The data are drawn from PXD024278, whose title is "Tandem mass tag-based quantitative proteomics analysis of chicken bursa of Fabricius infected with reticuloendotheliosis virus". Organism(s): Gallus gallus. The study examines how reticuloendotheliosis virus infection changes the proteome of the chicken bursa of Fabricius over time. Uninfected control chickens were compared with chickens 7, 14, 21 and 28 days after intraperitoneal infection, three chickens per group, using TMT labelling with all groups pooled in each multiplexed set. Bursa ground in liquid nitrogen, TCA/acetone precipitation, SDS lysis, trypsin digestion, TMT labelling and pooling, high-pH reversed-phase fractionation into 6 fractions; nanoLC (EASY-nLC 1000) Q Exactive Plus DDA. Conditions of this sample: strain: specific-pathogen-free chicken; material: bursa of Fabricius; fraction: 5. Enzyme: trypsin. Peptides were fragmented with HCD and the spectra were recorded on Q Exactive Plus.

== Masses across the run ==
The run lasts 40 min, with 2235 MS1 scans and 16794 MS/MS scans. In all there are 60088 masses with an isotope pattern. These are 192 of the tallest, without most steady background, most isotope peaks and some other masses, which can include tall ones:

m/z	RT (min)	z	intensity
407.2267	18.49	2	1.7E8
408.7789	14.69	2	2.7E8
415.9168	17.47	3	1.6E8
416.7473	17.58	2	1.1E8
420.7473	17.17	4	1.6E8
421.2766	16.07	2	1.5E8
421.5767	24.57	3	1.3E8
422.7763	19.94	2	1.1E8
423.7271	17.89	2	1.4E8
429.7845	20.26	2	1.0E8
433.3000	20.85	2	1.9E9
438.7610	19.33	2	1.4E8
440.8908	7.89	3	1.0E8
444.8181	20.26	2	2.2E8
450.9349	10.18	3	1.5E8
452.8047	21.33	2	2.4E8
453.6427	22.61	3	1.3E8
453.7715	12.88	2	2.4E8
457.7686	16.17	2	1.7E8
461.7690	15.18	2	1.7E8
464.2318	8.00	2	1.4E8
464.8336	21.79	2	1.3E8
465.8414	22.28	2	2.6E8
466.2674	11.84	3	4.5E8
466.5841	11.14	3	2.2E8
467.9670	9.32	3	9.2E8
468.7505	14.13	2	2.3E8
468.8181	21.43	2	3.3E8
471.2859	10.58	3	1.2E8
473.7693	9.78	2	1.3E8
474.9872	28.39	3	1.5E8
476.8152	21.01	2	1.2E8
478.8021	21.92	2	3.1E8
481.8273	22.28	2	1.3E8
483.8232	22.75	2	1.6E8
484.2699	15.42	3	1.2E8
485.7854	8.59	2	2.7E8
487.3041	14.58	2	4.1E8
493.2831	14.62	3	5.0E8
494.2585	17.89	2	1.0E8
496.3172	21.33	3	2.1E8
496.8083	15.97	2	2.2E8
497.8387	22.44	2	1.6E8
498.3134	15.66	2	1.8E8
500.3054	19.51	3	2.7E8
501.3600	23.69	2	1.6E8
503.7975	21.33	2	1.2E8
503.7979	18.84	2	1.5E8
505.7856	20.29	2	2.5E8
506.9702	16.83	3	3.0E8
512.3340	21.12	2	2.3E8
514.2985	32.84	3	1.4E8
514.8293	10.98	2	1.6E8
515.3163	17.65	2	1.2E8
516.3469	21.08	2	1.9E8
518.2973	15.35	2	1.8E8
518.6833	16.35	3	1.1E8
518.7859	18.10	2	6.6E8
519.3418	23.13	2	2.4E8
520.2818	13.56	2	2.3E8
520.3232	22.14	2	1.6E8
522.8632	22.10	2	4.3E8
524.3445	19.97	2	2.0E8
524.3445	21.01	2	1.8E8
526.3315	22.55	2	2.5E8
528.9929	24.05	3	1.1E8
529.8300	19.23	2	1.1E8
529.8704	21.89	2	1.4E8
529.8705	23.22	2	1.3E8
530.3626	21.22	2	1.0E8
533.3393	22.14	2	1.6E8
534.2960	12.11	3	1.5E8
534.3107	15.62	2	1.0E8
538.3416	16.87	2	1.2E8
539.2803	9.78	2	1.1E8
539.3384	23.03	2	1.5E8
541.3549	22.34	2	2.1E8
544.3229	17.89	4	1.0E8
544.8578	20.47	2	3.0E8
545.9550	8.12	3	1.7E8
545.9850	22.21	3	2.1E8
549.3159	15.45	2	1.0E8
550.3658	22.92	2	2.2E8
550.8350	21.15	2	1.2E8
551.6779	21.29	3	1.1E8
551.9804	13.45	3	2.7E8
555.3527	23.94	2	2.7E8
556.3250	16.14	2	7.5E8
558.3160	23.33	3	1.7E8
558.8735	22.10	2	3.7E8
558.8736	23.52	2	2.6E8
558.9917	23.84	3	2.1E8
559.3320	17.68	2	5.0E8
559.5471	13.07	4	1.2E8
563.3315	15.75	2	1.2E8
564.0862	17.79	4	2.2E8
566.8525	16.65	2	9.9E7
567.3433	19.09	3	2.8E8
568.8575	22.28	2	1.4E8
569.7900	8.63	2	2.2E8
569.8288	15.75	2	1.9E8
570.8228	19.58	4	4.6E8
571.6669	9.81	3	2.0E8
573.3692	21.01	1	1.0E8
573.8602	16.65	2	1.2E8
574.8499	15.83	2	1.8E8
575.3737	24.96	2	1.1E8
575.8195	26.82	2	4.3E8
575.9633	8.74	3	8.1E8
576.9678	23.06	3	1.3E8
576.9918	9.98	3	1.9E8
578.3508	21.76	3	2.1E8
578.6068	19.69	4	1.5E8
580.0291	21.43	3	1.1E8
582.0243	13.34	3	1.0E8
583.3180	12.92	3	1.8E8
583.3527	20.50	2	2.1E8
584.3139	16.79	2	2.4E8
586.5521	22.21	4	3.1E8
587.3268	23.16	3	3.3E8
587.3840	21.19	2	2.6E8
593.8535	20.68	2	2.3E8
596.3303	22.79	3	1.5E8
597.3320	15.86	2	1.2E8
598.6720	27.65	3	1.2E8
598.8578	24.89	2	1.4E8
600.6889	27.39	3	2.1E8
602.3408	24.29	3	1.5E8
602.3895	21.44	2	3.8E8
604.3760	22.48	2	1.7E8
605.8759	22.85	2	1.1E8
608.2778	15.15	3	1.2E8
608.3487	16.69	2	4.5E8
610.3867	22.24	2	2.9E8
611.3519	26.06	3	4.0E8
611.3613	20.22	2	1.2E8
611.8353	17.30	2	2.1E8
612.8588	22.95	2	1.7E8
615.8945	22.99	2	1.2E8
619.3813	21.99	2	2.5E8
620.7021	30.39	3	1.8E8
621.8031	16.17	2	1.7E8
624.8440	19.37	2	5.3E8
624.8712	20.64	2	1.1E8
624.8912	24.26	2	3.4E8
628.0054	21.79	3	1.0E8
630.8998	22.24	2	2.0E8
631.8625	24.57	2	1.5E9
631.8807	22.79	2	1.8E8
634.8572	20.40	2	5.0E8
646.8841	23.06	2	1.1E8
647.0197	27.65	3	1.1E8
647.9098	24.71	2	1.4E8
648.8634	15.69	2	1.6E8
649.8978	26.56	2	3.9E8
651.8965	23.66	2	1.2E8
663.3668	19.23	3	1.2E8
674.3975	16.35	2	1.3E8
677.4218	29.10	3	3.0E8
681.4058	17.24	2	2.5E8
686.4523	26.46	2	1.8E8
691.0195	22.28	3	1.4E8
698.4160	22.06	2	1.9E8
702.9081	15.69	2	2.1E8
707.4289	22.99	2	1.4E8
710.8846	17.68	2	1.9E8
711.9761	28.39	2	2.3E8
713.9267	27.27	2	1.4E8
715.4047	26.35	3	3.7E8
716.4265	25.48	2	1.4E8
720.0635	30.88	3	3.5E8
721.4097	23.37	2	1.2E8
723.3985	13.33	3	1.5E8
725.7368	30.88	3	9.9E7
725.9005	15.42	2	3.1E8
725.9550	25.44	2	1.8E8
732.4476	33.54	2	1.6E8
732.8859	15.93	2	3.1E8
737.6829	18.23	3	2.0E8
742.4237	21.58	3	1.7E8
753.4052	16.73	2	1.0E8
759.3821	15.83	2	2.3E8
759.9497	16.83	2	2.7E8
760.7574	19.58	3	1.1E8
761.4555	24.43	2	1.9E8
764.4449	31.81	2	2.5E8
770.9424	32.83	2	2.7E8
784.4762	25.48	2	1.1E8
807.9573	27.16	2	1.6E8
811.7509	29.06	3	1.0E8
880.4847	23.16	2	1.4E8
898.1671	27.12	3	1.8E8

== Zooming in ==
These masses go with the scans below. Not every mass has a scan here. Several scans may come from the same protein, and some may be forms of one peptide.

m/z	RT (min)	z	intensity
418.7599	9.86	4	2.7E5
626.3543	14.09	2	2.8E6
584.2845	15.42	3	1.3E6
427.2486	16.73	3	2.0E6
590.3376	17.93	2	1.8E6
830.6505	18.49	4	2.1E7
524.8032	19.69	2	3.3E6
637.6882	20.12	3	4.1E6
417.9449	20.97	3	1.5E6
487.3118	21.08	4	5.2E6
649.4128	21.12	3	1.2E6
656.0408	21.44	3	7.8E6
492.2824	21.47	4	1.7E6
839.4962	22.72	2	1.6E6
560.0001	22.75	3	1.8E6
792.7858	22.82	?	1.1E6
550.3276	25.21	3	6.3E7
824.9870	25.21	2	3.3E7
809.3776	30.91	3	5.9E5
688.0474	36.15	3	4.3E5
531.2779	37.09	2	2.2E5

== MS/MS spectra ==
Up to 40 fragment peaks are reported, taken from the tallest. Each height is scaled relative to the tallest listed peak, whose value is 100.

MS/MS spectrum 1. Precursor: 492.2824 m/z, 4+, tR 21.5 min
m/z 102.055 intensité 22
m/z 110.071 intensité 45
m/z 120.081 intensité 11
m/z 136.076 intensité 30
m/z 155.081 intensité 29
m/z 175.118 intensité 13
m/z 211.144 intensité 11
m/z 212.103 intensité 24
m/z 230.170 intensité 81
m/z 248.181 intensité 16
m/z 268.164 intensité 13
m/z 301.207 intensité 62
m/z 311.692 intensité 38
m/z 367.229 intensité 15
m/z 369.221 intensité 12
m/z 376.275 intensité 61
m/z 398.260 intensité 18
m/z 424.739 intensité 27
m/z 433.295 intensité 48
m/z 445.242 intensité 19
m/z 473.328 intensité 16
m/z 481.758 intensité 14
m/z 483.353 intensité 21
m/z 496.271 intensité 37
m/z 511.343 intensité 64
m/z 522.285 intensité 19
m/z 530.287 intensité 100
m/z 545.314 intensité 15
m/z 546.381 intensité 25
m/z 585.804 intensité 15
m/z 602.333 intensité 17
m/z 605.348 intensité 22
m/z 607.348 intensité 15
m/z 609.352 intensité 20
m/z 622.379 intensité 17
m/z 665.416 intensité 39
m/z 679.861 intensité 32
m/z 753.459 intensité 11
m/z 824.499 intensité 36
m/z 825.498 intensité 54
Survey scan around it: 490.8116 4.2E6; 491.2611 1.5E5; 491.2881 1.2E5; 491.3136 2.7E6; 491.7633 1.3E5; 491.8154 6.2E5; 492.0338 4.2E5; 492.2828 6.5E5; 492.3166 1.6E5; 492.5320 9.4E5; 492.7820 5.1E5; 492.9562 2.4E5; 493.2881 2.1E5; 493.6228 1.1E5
Candidate: [+229.1629]-APLPGLEPNPEPRPPR, 0.99
Ion assignments: 102.06 immonium E; 155.08 int PG; 175.12 y1; 211.14 int PL; 212.10 int PN; 230.17 cleaved tag; 268.16 int LPG; 301.21 b1; 311.69 y5 2+; 369.22 y3; 398.26 b2; 424.74 y7 2+; 481.76 y8 2+; 483.35 a3; 511.34 b3; 530.29 y9 2+; 585.80 y10-H2O 2+; 605.35 y5-NH3; 622.38 y5; 665.42 b5; 679.86 y12 2+

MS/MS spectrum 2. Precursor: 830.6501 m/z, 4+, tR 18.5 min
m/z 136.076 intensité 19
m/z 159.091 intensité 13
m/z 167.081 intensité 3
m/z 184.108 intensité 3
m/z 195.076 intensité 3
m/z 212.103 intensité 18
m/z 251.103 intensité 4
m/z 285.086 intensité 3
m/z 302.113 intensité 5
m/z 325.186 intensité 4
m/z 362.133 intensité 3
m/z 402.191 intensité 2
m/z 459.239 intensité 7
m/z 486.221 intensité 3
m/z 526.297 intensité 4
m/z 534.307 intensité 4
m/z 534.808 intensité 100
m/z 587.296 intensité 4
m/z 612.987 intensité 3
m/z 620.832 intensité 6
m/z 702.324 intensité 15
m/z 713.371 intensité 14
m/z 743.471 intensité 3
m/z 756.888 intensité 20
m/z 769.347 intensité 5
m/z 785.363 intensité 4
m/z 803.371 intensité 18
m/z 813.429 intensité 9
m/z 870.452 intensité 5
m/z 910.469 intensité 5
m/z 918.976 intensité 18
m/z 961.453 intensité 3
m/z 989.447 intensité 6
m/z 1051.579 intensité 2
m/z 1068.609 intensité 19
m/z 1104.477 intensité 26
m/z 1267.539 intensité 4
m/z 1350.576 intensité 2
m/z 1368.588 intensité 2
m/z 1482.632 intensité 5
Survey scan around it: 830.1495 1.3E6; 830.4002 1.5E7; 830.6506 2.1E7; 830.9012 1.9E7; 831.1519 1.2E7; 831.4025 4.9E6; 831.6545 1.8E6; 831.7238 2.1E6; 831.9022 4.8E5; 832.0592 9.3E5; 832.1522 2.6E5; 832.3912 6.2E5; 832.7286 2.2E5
Candidate: [+229.1629]-NDQDTWDYTNPNLSGQGDPGGNPNK[+229.1629]R as its M+1 isotope, 0.99
Ion assignments: 136.08 immonium Y; 159.09 immonium W; 184.11 int NP-CO; 212.10 int NP; 302.11 int WD; 325.19 int PNL; 459.24 b2; 526.30 y8-NH3 2+; 534.81 y8 2+; 587.30 b3; 612.99 y16 3+; 620.83 y10 2+; 702.32 b4; 713.37 y12 2+; 743.47 y4; 756.89 y13 2+; 785.36 b5-H2O; 803.37 b5; 813.43 y14 2+; 870.45 y15 2+; 910.47 y16-NH3 2+; 918.98 y16 2+; 961.45 a6; 989.45 b6; 1051.58 y8-NH3; 1068.61 y8; 1104.48 b7; 1267.54 b8; 1350.58 b9-H2O; 1368.59 b9; 1482.63 b10

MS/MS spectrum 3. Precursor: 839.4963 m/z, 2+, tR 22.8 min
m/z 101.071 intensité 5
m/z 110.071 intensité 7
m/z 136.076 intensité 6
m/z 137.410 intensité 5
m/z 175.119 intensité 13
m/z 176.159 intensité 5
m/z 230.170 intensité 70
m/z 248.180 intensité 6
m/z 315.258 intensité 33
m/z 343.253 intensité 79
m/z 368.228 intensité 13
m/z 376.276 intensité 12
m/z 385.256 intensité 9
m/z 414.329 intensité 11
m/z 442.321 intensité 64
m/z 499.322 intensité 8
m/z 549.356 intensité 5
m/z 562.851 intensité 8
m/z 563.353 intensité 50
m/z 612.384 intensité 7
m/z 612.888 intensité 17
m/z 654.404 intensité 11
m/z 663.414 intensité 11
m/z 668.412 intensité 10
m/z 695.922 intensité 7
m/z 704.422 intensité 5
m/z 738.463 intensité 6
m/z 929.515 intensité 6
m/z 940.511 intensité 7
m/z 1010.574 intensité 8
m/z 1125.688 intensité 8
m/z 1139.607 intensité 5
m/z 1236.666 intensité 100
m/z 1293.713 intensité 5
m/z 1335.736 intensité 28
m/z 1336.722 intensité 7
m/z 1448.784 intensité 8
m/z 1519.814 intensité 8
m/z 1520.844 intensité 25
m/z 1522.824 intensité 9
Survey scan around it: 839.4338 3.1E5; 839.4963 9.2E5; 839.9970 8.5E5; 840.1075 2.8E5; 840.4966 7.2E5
Candidate: [+229.1629]-IVPAQTGNPSVPIR, 0.99
Ion assignments: 101.07 immonium Q; 175.12 y1; 230.17 cleaved tag; 315.26 a1; 343.25 b1; 368.23 y3-NH3; 385.26 y3; 414.33 a2; 442.32 b2; 668.41 y6; 738.46 b5; 940.51 y9; 1010.57 b8; 1139.61 y11; 1236.67 y12; 1293.71 b11; 1335.74 y13

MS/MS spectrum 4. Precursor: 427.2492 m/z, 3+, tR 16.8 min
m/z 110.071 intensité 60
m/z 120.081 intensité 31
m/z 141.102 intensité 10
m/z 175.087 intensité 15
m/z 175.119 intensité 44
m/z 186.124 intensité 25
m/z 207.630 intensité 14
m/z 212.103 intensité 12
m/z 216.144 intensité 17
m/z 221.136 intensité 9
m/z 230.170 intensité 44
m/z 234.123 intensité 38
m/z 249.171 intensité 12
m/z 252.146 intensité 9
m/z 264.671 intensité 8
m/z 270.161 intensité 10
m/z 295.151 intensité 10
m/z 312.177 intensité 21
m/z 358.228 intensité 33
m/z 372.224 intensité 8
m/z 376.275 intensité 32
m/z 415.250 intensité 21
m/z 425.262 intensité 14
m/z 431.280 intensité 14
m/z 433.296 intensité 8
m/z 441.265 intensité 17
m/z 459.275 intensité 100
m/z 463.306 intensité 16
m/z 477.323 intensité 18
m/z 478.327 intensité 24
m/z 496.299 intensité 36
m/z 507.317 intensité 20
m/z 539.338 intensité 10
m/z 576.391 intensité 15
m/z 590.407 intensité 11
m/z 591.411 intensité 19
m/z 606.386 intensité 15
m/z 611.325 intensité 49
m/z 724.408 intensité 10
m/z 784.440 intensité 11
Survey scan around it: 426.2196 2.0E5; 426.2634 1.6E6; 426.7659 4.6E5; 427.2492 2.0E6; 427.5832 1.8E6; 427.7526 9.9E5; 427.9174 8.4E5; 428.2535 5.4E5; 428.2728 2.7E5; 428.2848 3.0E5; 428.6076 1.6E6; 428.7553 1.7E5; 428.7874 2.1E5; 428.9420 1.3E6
Candidate: [+229.1629]-QTPLDALHR, 0.99
Ion assignments: 110.07 immonium H; 175.12 y1; 230.17 cleaved tag; 295.15 y2-NH3; 312.18 y2; 358.23 b1; 425.26 y3; 431.28 a2; 441.27 b2-H2O; 459.28 b2; 496.30 y4; 611.33 y5; 724.41 y6; 784.44 b5

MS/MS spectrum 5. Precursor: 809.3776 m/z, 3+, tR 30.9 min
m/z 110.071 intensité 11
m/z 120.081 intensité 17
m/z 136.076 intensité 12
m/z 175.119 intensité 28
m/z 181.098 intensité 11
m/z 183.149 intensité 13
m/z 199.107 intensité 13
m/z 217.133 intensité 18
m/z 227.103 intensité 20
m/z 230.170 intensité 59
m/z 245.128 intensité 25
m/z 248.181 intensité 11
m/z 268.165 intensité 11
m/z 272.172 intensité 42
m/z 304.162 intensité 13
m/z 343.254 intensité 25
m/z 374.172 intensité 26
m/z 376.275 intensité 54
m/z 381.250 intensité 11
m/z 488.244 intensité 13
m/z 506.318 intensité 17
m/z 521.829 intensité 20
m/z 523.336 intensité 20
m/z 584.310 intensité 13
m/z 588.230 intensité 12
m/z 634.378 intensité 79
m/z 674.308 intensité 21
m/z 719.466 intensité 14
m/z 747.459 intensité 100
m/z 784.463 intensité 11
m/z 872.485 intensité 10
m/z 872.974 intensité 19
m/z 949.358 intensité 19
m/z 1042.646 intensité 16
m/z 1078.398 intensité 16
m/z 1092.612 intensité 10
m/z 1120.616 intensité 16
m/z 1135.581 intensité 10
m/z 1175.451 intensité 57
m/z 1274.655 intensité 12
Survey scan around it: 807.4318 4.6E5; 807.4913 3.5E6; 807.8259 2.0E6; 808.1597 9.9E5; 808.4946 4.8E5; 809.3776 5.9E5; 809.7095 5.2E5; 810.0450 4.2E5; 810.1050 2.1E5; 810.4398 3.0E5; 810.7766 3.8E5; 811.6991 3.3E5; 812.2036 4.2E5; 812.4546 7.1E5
Candidate: [+229.1629]-LYQIPFEMPEC[+57.0215]DGESEPR, 0.99
Ion assignments: 120.08 immonium F; 136.08 immonium Y; 175.12 y1; 199.11 int PE-CO; 217.13 int PF-CO; 227.10 int PE; 230.17 cleaved tag; 245.13 int PF; 272.17 y2; 343.25 b1; 374.17 int PFE; 488.24 y4; 506.32 b2; 588.23 y10 2+; 634.38 b3; 674.31 y6; 719.47 a4; 747.46 b4; 949.36 y8; 1078.40 y9; 1120.62 b7; 1175.45 y10

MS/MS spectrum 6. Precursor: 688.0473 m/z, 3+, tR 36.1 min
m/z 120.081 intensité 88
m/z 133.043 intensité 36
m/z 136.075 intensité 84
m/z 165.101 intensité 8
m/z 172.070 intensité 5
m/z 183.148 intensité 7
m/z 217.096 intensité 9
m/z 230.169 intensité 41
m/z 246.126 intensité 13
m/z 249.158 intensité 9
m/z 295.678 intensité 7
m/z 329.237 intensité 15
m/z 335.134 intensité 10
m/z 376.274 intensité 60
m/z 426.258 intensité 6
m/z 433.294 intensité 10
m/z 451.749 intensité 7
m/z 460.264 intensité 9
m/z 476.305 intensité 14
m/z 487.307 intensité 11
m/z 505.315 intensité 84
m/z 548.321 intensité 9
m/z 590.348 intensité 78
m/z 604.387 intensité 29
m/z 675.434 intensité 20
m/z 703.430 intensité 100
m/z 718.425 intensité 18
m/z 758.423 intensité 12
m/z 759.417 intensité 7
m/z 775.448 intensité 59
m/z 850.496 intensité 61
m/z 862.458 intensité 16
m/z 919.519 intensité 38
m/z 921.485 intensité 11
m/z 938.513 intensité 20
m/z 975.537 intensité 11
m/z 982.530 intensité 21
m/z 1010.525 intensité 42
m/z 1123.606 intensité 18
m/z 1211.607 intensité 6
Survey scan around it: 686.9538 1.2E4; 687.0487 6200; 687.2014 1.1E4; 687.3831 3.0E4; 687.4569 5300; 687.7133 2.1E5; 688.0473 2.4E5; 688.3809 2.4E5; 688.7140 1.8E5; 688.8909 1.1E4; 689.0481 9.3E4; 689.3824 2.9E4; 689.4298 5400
Candidate: [+229.1629]-VFNIFC[+57.0215]LYGNVEK[+229.1629] as its M+1 isotope, 0.99
Ion assignments: 120.08 immonium F; 133.04 immonium C(cam); 136.08 immonium Y; 172.07 int GN; 230.17 cleaved tag; 329.24 b1; 335.13 int YGN; 376.27 y1; 476.31 b2; 487.31 y2-H2O; 505.32 y2; 590.35 b3; 604.39 y3; 675.43 a4; 703.43 b4; 718.43 y4; 758.42 y5-NH3; 775.45 y5; 850.50 b5; 921.49 y6-NH3; 938.51 y6; 982.53 a6; 1010.53 b6; 1123.61 b7

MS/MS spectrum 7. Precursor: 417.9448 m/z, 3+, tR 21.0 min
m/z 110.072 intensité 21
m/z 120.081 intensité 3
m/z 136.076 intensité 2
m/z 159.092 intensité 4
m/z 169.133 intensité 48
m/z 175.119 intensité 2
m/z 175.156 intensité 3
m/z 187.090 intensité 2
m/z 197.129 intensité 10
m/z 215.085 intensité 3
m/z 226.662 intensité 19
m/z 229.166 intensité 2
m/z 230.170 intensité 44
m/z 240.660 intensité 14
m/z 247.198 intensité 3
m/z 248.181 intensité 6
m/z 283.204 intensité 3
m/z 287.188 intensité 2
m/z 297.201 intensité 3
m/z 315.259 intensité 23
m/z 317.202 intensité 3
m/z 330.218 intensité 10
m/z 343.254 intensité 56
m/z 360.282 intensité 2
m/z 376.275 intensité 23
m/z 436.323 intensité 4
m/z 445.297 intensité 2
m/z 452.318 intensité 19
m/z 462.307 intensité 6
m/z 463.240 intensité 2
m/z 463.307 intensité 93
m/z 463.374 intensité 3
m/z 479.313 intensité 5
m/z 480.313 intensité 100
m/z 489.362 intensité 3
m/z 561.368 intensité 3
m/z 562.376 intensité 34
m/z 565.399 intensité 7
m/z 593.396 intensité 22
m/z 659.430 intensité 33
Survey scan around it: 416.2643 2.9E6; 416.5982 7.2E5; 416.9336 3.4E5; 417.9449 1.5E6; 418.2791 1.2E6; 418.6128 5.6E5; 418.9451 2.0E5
Candidate: [+229.1629]-IHLPVSK[+229.1629], 0.99
Ion assignments: 110.07 immonium H; 169.13 int PV-CO; 197.13 int PV; 230.17 cleaved tag; 240.66 b2 2+; 297.20 b3 2+; 315.26 a1; 330.22 y4 2+; 343.25 b1; 376.28 y1; 445.30 y2-H2O; 452.32 a2; 463.31 y2; 480.31 b2; 562.38 y3; 565.40 a3; 593.40 b3; 659.43 y4

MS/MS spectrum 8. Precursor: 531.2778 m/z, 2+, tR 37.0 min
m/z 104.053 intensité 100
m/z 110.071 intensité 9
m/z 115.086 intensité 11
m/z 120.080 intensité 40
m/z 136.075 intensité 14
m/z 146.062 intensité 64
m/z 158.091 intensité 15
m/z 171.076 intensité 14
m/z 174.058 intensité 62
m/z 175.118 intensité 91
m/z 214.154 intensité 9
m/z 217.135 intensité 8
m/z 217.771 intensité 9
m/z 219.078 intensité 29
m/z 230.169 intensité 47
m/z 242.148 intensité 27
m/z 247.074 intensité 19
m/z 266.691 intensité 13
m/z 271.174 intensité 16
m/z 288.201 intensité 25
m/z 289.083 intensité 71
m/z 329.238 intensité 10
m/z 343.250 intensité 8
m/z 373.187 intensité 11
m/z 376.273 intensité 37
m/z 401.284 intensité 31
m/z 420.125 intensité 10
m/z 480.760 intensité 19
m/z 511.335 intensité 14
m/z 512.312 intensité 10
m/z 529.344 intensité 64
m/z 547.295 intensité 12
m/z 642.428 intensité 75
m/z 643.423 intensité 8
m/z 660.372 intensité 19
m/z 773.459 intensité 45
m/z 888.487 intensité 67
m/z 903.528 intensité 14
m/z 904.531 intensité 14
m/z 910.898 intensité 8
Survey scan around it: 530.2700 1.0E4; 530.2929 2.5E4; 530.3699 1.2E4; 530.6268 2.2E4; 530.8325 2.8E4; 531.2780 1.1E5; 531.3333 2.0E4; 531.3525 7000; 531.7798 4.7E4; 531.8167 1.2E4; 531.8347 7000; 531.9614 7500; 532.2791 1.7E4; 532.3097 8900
Candidate: [+42.0106]-MDMLQILR, 0.99
Ion assignments: 104.05 immonium M; 146.06 a1; 158.09 y1-NH3; 174.06 b1; 175.12 y1; 214.15 int LQ-CO; 219.08 int DM-CO; 242.15 int LQ; 247.07 int DM; 271.17 y2-NH3; 288.20 y2; 289.08 b2; 373.19 int MLQ; 401.28 y3; 420.13 b3; 511.34 y4-H2O; 512.31 y4-NH3; 529.34 y4; 642.43 y5; 773.46 y6; 888.49 y7

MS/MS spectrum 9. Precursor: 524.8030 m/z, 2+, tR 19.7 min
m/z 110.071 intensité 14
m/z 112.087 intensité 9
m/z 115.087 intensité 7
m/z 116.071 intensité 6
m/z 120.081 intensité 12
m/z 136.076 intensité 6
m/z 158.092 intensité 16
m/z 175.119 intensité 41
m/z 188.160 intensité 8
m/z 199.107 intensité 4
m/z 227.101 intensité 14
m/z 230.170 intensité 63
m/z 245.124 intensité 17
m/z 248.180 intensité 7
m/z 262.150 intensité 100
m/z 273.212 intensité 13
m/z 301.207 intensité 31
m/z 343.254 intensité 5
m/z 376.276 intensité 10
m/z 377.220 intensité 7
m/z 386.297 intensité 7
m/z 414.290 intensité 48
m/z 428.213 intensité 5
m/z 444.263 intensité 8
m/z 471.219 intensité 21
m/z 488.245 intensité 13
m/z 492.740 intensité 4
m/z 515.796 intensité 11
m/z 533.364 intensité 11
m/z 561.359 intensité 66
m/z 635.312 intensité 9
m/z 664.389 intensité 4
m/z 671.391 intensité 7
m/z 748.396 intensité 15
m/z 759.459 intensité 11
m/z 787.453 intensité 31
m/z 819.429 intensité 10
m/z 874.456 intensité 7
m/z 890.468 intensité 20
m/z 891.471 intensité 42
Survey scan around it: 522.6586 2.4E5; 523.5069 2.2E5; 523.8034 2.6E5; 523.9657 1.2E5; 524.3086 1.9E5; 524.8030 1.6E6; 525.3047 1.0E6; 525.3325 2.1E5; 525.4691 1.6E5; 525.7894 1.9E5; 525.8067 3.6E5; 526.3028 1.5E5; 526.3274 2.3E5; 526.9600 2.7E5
Candidate: [+229.1629]-ALFPESR, 0.99
Ion assignments: 112.09 immonium R-NH3; 120.08 immonium F; 158.09 y1-NH3; 175.12 y1; 199.11 int PE-CO; 227.10 int PE; 230.17 cleaved tag; 245.12 y2-NH3; 262.15 y2; 273.21 a1; 301.21 b1; 386.30 a2; 414.29 b2; 471.22 y4-NH3; 488.25 y4; 515.80 precursor-H2O 2+; 533.36 a3; 561.36 b3; 635.31 y5; 748.40 y6; 759.46 a5; 787.45 b5

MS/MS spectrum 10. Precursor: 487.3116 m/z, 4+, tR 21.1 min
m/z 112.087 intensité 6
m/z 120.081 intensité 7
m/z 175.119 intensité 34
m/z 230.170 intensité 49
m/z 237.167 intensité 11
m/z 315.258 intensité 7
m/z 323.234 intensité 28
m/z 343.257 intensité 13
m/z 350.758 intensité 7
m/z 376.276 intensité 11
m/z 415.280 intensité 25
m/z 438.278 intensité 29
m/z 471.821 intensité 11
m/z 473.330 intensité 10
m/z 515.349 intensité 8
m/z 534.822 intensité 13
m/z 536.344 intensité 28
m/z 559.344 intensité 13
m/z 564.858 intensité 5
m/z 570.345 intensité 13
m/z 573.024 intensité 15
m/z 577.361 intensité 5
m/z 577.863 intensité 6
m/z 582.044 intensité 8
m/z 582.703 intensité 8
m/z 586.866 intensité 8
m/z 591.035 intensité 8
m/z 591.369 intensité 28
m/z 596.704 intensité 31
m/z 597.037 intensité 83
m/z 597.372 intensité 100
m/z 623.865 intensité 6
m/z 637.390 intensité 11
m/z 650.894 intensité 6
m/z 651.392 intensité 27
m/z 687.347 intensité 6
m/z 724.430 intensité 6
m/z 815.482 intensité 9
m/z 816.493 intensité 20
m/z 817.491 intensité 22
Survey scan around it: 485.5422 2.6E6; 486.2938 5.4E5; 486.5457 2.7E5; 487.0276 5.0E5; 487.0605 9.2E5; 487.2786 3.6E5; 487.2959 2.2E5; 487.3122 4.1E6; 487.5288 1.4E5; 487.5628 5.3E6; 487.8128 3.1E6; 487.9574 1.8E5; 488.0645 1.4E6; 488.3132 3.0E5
Candidate: [+229.1629]-IK[+229.1629]ELETEIK[+229.1629]R, 0.99
Ion assignments: 112.09 immonium R-NH3; 175.12 y1; 230.17 cleaved tag; 315.26 a1; 323.23 y3 2+; 343.26 b1; 350.76 b2 2+; 415.28 b3 2+; 438.28 y5 2+; 471.82 b4 2+; 515.35 y2-NH3; 536.34 b5 2+; 559.34 y7 2+; 577.86 b6-H2O 2+; 586.87 b6 2+; 591.37 b9 3+; 623.87 y8 2+; 651.39 b7 2+

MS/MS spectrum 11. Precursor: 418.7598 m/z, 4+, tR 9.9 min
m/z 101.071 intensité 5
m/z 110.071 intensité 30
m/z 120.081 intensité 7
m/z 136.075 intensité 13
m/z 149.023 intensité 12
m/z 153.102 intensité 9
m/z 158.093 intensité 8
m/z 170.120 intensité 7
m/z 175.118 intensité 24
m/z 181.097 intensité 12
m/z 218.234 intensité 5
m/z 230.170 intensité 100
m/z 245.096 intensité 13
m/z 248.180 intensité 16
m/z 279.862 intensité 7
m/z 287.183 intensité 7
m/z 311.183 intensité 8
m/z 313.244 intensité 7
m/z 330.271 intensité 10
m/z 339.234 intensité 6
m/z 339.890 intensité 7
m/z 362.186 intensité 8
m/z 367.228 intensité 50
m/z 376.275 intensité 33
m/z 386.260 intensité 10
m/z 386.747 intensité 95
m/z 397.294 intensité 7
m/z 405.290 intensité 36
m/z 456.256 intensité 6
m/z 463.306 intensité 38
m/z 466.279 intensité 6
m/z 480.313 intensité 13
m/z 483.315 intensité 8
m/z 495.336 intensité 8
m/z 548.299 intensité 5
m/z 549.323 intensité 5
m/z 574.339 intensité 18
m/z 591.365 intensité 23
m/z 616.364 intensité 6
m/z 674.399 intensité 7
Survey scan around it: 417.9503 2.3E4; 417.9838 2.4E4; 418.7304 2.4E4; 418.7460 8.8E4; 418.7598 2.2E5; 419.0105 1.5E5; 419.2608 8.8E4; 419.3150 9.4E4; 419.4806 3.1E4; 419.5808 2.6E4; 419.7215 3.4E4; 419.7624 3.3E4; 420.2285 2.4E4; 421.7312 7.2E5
Candidate: [+229.1629]-HLK[+229.1629]PM[+15.9949]QSK[+229.1629], 0.99
Ion assignments: 101.07 immonium Q; 110.07 immonium H; 230.17 cleaved tag; 279.86 b3 3+; 287.18 y3-H2O 2+; 339.23 a1; 367.23 b1; 376.28 y1; 463.31 y2; 480.31 b2; 574.34 y3-NH3; 591.37 y3; 674.40 y4-CH4SO

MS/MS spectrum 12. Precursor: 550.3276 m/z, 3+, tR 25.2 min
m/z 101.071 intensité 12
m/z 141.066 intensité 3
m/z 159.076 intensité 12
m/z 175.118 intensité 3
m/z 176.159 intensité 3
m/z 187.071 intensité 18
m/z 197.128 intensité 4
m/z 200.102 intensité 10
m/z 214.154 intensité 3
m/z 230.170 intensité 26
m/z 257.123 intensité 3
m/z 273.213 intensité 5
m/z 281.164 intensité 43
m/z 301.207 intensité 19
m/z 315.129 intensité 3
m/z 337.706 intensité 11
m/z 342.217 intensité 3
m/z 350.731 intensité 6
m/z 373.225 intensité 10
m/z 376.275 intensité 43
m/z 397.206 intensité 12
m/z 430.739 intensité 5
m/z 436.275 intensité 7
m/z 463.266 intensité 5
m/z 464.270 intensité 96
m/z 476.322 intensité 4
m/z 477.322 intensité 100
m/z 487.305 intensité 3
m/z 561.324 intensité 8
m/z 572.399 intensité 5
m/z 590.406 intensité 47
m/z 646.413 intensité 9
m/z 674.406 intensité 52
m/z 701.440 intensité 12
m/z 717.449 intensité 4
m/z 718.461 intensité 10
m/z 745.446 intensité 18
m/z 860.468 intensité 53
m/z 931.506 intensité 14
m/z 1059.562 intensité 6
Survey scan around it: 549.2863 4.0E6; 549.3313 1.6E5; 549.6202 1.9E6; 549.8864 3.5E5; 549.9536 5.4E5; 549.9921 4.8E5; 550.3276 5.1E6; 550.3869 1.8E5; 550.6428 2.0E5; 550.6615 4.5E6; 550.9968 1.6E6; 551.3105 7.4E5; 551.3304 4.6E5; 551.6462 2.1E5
Candidate: [+229.1629]-AYPLADAQLTK[+229.1629], 0.99
Ion assignments: 101.07 immonium Q; 159.08 int AD-CO; 187.07 int AD; 200.10 int AQ; 230.17 cleaved tag; 273.21 a1; 301.21 b1; 315.13 int DAQ; 350.73 y4-H2O 2+; 376.28 y1; 397.21 int PLAD; 436.28 a2; 464.27 b2; 477.32 y2; 561.32 b3; 572.40 y3-H2O; 590.41 y3; 646.41 a4; 674.41 b4; 701.44 y4-NH3; 717.45 a5; 718.46 y4; 745.45 b5; 860.47 b6; 931.51 b7; 1059.56 b8

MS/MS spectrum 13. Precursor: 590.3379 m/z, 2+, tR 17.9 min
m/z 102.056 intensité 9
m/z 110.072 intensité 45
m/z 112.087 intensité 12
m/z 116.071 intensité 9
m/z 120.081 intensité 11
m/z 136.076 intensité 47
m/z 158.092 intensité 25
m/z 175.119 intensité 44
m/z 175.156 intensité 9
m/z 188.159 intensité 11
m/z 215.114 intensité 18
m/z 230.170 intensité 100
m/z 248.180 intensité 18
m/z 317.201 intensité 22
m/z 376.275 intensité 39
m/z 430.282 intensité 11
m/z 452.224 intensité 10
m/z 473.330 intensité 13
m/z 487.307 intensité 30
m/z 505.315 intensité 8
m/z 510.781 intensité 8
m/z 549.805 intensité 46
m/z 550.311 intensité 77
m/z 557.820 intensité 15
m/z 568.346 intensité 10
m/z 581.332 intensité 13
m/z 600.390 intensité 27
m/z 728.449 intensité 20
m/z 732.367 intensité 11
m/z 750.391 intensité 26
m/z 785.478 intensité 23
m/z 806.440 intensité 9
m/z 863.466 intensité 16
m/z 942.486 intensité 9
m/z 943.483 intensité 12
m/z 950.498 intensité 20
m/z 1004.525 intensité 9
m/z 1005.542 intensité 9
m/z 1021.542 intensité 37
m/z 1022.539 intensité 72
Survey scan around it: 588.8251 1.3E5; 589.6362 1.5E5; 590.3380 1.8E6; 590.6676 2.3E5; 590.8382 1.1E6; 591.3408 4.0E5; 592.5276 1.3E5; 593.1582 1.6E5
Candidate: [+229.1629]-SLGLQGYGR, 0.99
Ion assignments: 112.09 immonium R-NH3; 136.08 immonium Y; 158.09 y1-NH3; 175.12 y1; 215.11 y2-NH3; 230.17 cleaved tag; 317.20 b1; 430.28 b2; 452.22 y4; 487.31 b3; 581.33 precursor-H2O 2+; 600.39 b4; 728.45 b5; 750.39 y7; 785.48 b6; 863.47 y8

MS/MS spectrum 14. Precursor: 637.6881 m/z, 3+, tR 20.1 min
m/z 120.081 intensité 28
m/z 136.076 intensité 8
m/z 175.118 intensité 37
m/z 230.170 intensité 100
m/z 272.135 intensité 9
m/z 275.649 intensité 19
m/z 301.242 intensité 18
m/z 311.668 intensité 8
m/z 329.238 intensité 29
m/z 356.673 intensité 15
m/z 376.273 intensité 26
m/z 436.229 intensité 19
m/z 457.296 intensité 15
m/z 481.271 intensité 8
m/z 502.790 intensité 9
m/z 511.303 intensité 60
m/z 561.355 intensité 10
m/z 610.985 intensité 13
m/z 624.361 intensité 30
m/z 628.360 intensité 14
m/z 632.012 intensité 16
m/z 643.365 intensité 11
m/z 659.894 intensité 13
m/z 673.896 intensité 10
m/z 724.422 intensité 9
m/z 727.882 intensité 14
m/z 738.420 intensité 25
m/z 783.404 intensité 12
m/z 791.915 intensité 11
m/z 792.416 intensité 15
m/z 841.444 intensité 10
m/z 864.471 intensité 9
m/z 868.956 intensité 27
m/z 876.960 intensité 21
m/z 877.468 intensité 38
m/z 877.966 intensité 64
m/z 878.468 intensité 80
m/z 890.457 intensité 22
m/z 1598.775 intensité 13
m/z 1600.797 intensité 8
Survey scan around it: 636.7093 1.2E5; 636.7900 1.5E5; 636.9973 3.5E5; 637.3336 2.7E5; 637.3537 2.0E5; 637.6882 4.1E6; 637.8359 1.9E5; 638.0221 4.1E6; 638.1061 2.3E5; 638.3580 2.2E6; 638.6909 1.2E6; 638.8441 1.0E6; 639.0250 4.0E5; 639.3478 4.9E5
Candidate: [+229.1629]-VQGNFDK[+229.1629]VEFNR, 0.99
Ion assignments: 120.08 immonium F; 175.12 y1; 230.17 cleaved tag; 272.14 y2-NH3; 301.24 a1; 329.24 b1; 436.23 y3; 457.30 b2; 502.79 y6-NH3 2+; 511.30 y6 2+; 624.36 b7 2+; 628.36 b4; 632.01 precursor-NH3 3+; 673.90 b8 2+; 727.88 y10 2+; 738.42 b9 2+; 783.40 y11-NH3 2+; 791.92 y11 2+; 792.42 y11 2+ 13C; 890.46 b6

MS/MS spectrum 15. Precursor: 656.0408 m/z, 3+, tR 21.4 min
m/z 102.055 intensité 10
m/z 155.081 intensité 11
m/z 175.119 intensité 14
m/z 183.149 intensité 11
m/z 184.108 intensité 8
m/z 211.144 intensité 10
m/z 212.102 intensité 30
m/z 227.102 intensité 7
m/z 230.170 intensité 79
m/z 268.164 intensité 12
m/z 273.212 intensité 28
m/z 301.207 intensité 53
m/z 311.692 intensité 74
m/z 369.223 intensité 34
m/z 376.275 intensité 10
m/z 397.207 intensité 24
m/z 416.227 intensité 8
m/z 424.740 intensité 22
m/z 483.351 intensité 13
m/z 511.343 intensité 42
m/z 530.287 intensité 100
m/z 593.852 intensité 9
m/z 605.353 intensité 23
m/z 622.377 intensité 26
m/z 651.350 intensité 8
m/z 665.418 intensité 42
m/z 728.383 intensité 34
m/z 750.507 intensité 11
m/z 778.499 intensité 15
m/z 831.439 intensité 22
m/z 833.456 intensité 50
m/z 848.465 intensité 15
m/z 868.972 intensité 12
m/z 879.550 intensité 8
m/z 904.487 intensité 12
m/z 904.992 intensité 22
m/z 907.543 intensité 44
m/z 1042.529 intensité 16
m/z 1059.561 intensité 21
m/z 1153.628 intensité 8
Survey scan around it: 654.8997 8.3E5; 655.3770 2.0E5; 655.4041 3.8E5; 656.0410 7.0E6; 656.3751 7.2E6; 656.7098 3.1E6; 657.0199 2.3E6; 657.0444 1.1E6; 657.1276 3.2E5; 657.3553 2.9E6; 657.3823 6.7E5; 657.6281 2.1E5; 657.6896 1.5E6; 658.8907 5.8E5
The same neutral mass as scan 1, at another charge and at about the same time. The peaks in common include scan 1's b3, b5, y1, y3, y5, y5 2+, y7 2+ and y9 2+.
Candidate: [+229.1629]-APLPGLEPNPEPRPPR, 0.99
Ion assignments: 102.06 immonium E; 155.08 int PG; 175.12 y1; 183.15 int PL-CO; 184.11 int PN-CO; 211.14 int PL; 212.10 int PN; 227.10 int EP; 230.17 cleaved tag; 268.16 int LPG; 273.21 a1; 301.21 b1; 311.69 y5 2+; 369.22 y3; 397.21 int PGLE; 416.23 y7-NH3 2+; 424.74 y7 2+; 483.35 a3; 511.34 b3; 530.29 y9 2+; 605.35 y5-NH3; 622.38 y5; 651.35 y11 2+; 665.42 b5; 728.38 y13 2+; 750.51 a6; 778.50 b6; 831.44 y7-NH3; 833.46 y15 2+; 848.47 y7; 879.55 a7; 907.54 b7; 1059.56 y9

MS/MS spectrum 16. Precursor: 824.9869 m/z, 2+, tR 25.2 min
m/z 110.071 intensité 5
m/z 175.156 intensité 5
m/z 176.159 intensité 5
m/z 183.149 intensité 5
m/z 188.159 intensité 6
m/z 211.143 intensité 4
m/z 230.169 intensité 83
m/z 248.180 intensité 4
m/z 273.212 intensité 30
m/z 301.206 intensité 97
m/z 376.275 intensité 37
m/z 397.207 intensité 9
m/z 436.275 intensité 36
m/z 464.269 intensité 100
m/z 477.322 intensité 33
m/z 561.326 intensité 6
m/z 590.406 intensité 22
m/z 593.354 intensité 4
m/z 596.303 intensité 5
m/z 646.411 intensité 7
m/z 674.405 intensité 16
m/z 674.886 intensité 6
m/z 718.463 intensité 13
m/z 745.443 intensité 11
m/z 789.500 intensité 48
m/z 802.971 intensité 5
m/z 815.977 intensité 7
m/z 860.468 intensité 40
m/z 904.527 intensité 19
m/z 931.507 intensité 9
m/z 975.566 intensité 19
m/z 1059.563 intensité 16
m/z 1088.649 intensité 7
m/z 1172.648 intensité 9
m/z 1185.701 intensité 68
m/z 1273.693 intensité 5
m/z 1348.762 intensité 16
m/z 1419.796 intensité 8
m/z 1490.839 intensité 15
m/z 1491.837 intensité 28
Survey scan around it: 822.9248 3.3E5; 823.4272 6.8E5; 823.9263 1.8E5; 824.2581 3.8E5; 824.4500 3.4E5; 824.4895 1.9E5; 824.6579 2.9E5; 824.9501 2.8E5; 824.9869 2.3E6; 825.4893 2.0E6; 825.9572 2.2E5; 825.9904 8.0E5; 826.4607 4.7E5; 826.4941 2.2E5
The same neutral mass as scan 12, at another charge and at about the same time. Recurring here: scan 12's b5, b6, b7, b8, y1, y2, y3 and y4.
Candidate: [+229.1629]-AYPLADAQLTK[+229.1629], 0.99
Ion assignments: 183.15 int PL-CO; 211.14 int PL; 230.17 cleaved tag; 273.21 a1; 301.21 b1; 376.28 y1; 397.21 int PLAD; 436.28 a2; 464.27 b2; 477.32 y2; 561.33 b3; 590.41 y3; 593.35 y9 2+; 596.30 int PLADAQ; 646.41 a4; 674.41 b4; 674.89 y10 2+; 718.46 y4; 745.44 b5; 789.50 y5; 815.98 precursor-H2O 2+; 860.47 b6; 904.53 y6; 931.51 b7; 975.57 y7; 1059.56 b8; 1088.65 y8; 1172.65 b9; 1185.70 y9; 1273.69 b10; 1348.76 y10

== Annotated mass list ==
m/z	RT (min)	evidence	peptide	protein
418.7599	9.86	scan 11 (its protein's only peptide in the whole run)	[+229.1629]-HLK[+229.1629]PM[+15.9949]QSK[+229.1629]	ACOX1 (rests on one peptide)
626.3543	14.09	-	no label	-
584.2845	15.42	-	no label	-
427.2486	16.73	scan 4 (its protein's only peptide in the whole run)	[+229.1629]-QTPLDALHR	AMT (rests on one peptide)
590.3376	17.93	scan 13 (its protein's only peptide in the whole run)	[+229.1629]-SLGLQGYGR	ACAD11 (rests on one peptide)
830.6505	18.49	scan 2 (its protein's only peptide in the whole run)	[+229.1629]-NDQDTWDYTNPNLSGQGDPGGNPNK[+229.1629]R as its M+1 isotope	Heterogeneous nuclear ribonucleoprotein L (A0A8V0Y526) (rests on one peptide)
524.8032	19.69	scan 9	[+229.1629]-ALFPESR	CHAMP1
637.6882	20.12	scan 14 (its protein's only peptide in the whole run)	[+229.1629]-VQGNFDK[+229.1629]VEFNR	SWAP70 (rests on one peptide)
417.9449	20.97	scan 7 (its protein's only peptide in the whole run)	[+229.1629]-IHLPVSK[+229.1629]	TJP3 (rests on one peptide)
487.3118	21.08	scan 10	[+229.1629]-IK[+229.1629]ELETEIK[+229.1629]R	DIAPH2
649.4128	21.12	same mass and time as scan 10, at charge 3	[+229.1629]-IK[+229.1629]ELETEIK[+229.1629]R	DIAPH2
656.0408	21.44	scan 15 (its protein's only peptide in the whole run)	[+229.1629]-APLPGLEPNPEPRPPR	RELA (rests on one peptide)
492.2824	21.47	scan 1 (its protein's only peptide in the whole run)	[+229.1629]-APLPGLEPNPEPRPPR	RELA (rests on one peptide)
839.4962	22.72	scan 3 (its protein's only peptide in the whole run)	[+229.1629]-IVPAQTGNPSVPIR	DMB2 (rests on one peptide)
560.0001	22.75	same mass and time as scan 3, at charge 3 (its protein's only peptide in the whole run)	[+229.1629]-IVPAQTGNPSVPIR	DMB2 (rests on one peptide)
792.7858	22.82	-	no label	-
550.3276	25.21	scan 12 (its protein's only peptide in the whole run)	[+229.1629]-AYPLADAQLTK[+229.1629]	H/ACA ribonucleoprotein complex subunit 2 (A0A8V0Y1R2) (rests on one peptide)
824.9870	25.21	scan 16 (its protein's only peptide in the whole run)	[+229.1629]-AYPLADAQLTK[+229.1629]	H/ACA ribonucleoprotein complex subunit 2 (A0A8V0Y1R2) (rests on one peptide)
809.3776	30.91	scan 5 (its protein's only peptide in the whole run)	[+229.1629]-LYQIPFEMPEC[+57.0215]DGESEPR	SYPL2 (rests on one peptide)
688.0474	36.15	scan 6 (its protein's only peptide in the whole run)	[+229.1629]-VFNIFC[+57.0215]LYGNVEK[+229.1629] as its M+1 isotope	Heterogeneous nuclear ribonucleoprotein L (A0A8V0Y526) (rests on one peptide)
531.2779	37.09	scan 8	[+42.0106]-MDMLQILR	CHAMP1

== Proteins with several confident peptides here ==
- Scans 2 and 6: 2 peptides of Heterogeneous nuclear ribonucleoprotein L (LOC101749377, A0A8V0Y526). These scans cover residues 246-271 and 367-379 of its 568 residues.
- Scans 8 and 9: 2 peptides of Chromosome alignment-maintaining phosphoprotein 1 (CHAMP1, A0A8V0YM97). These scans cover residues 1-8 and 523-529 of its 948 residues.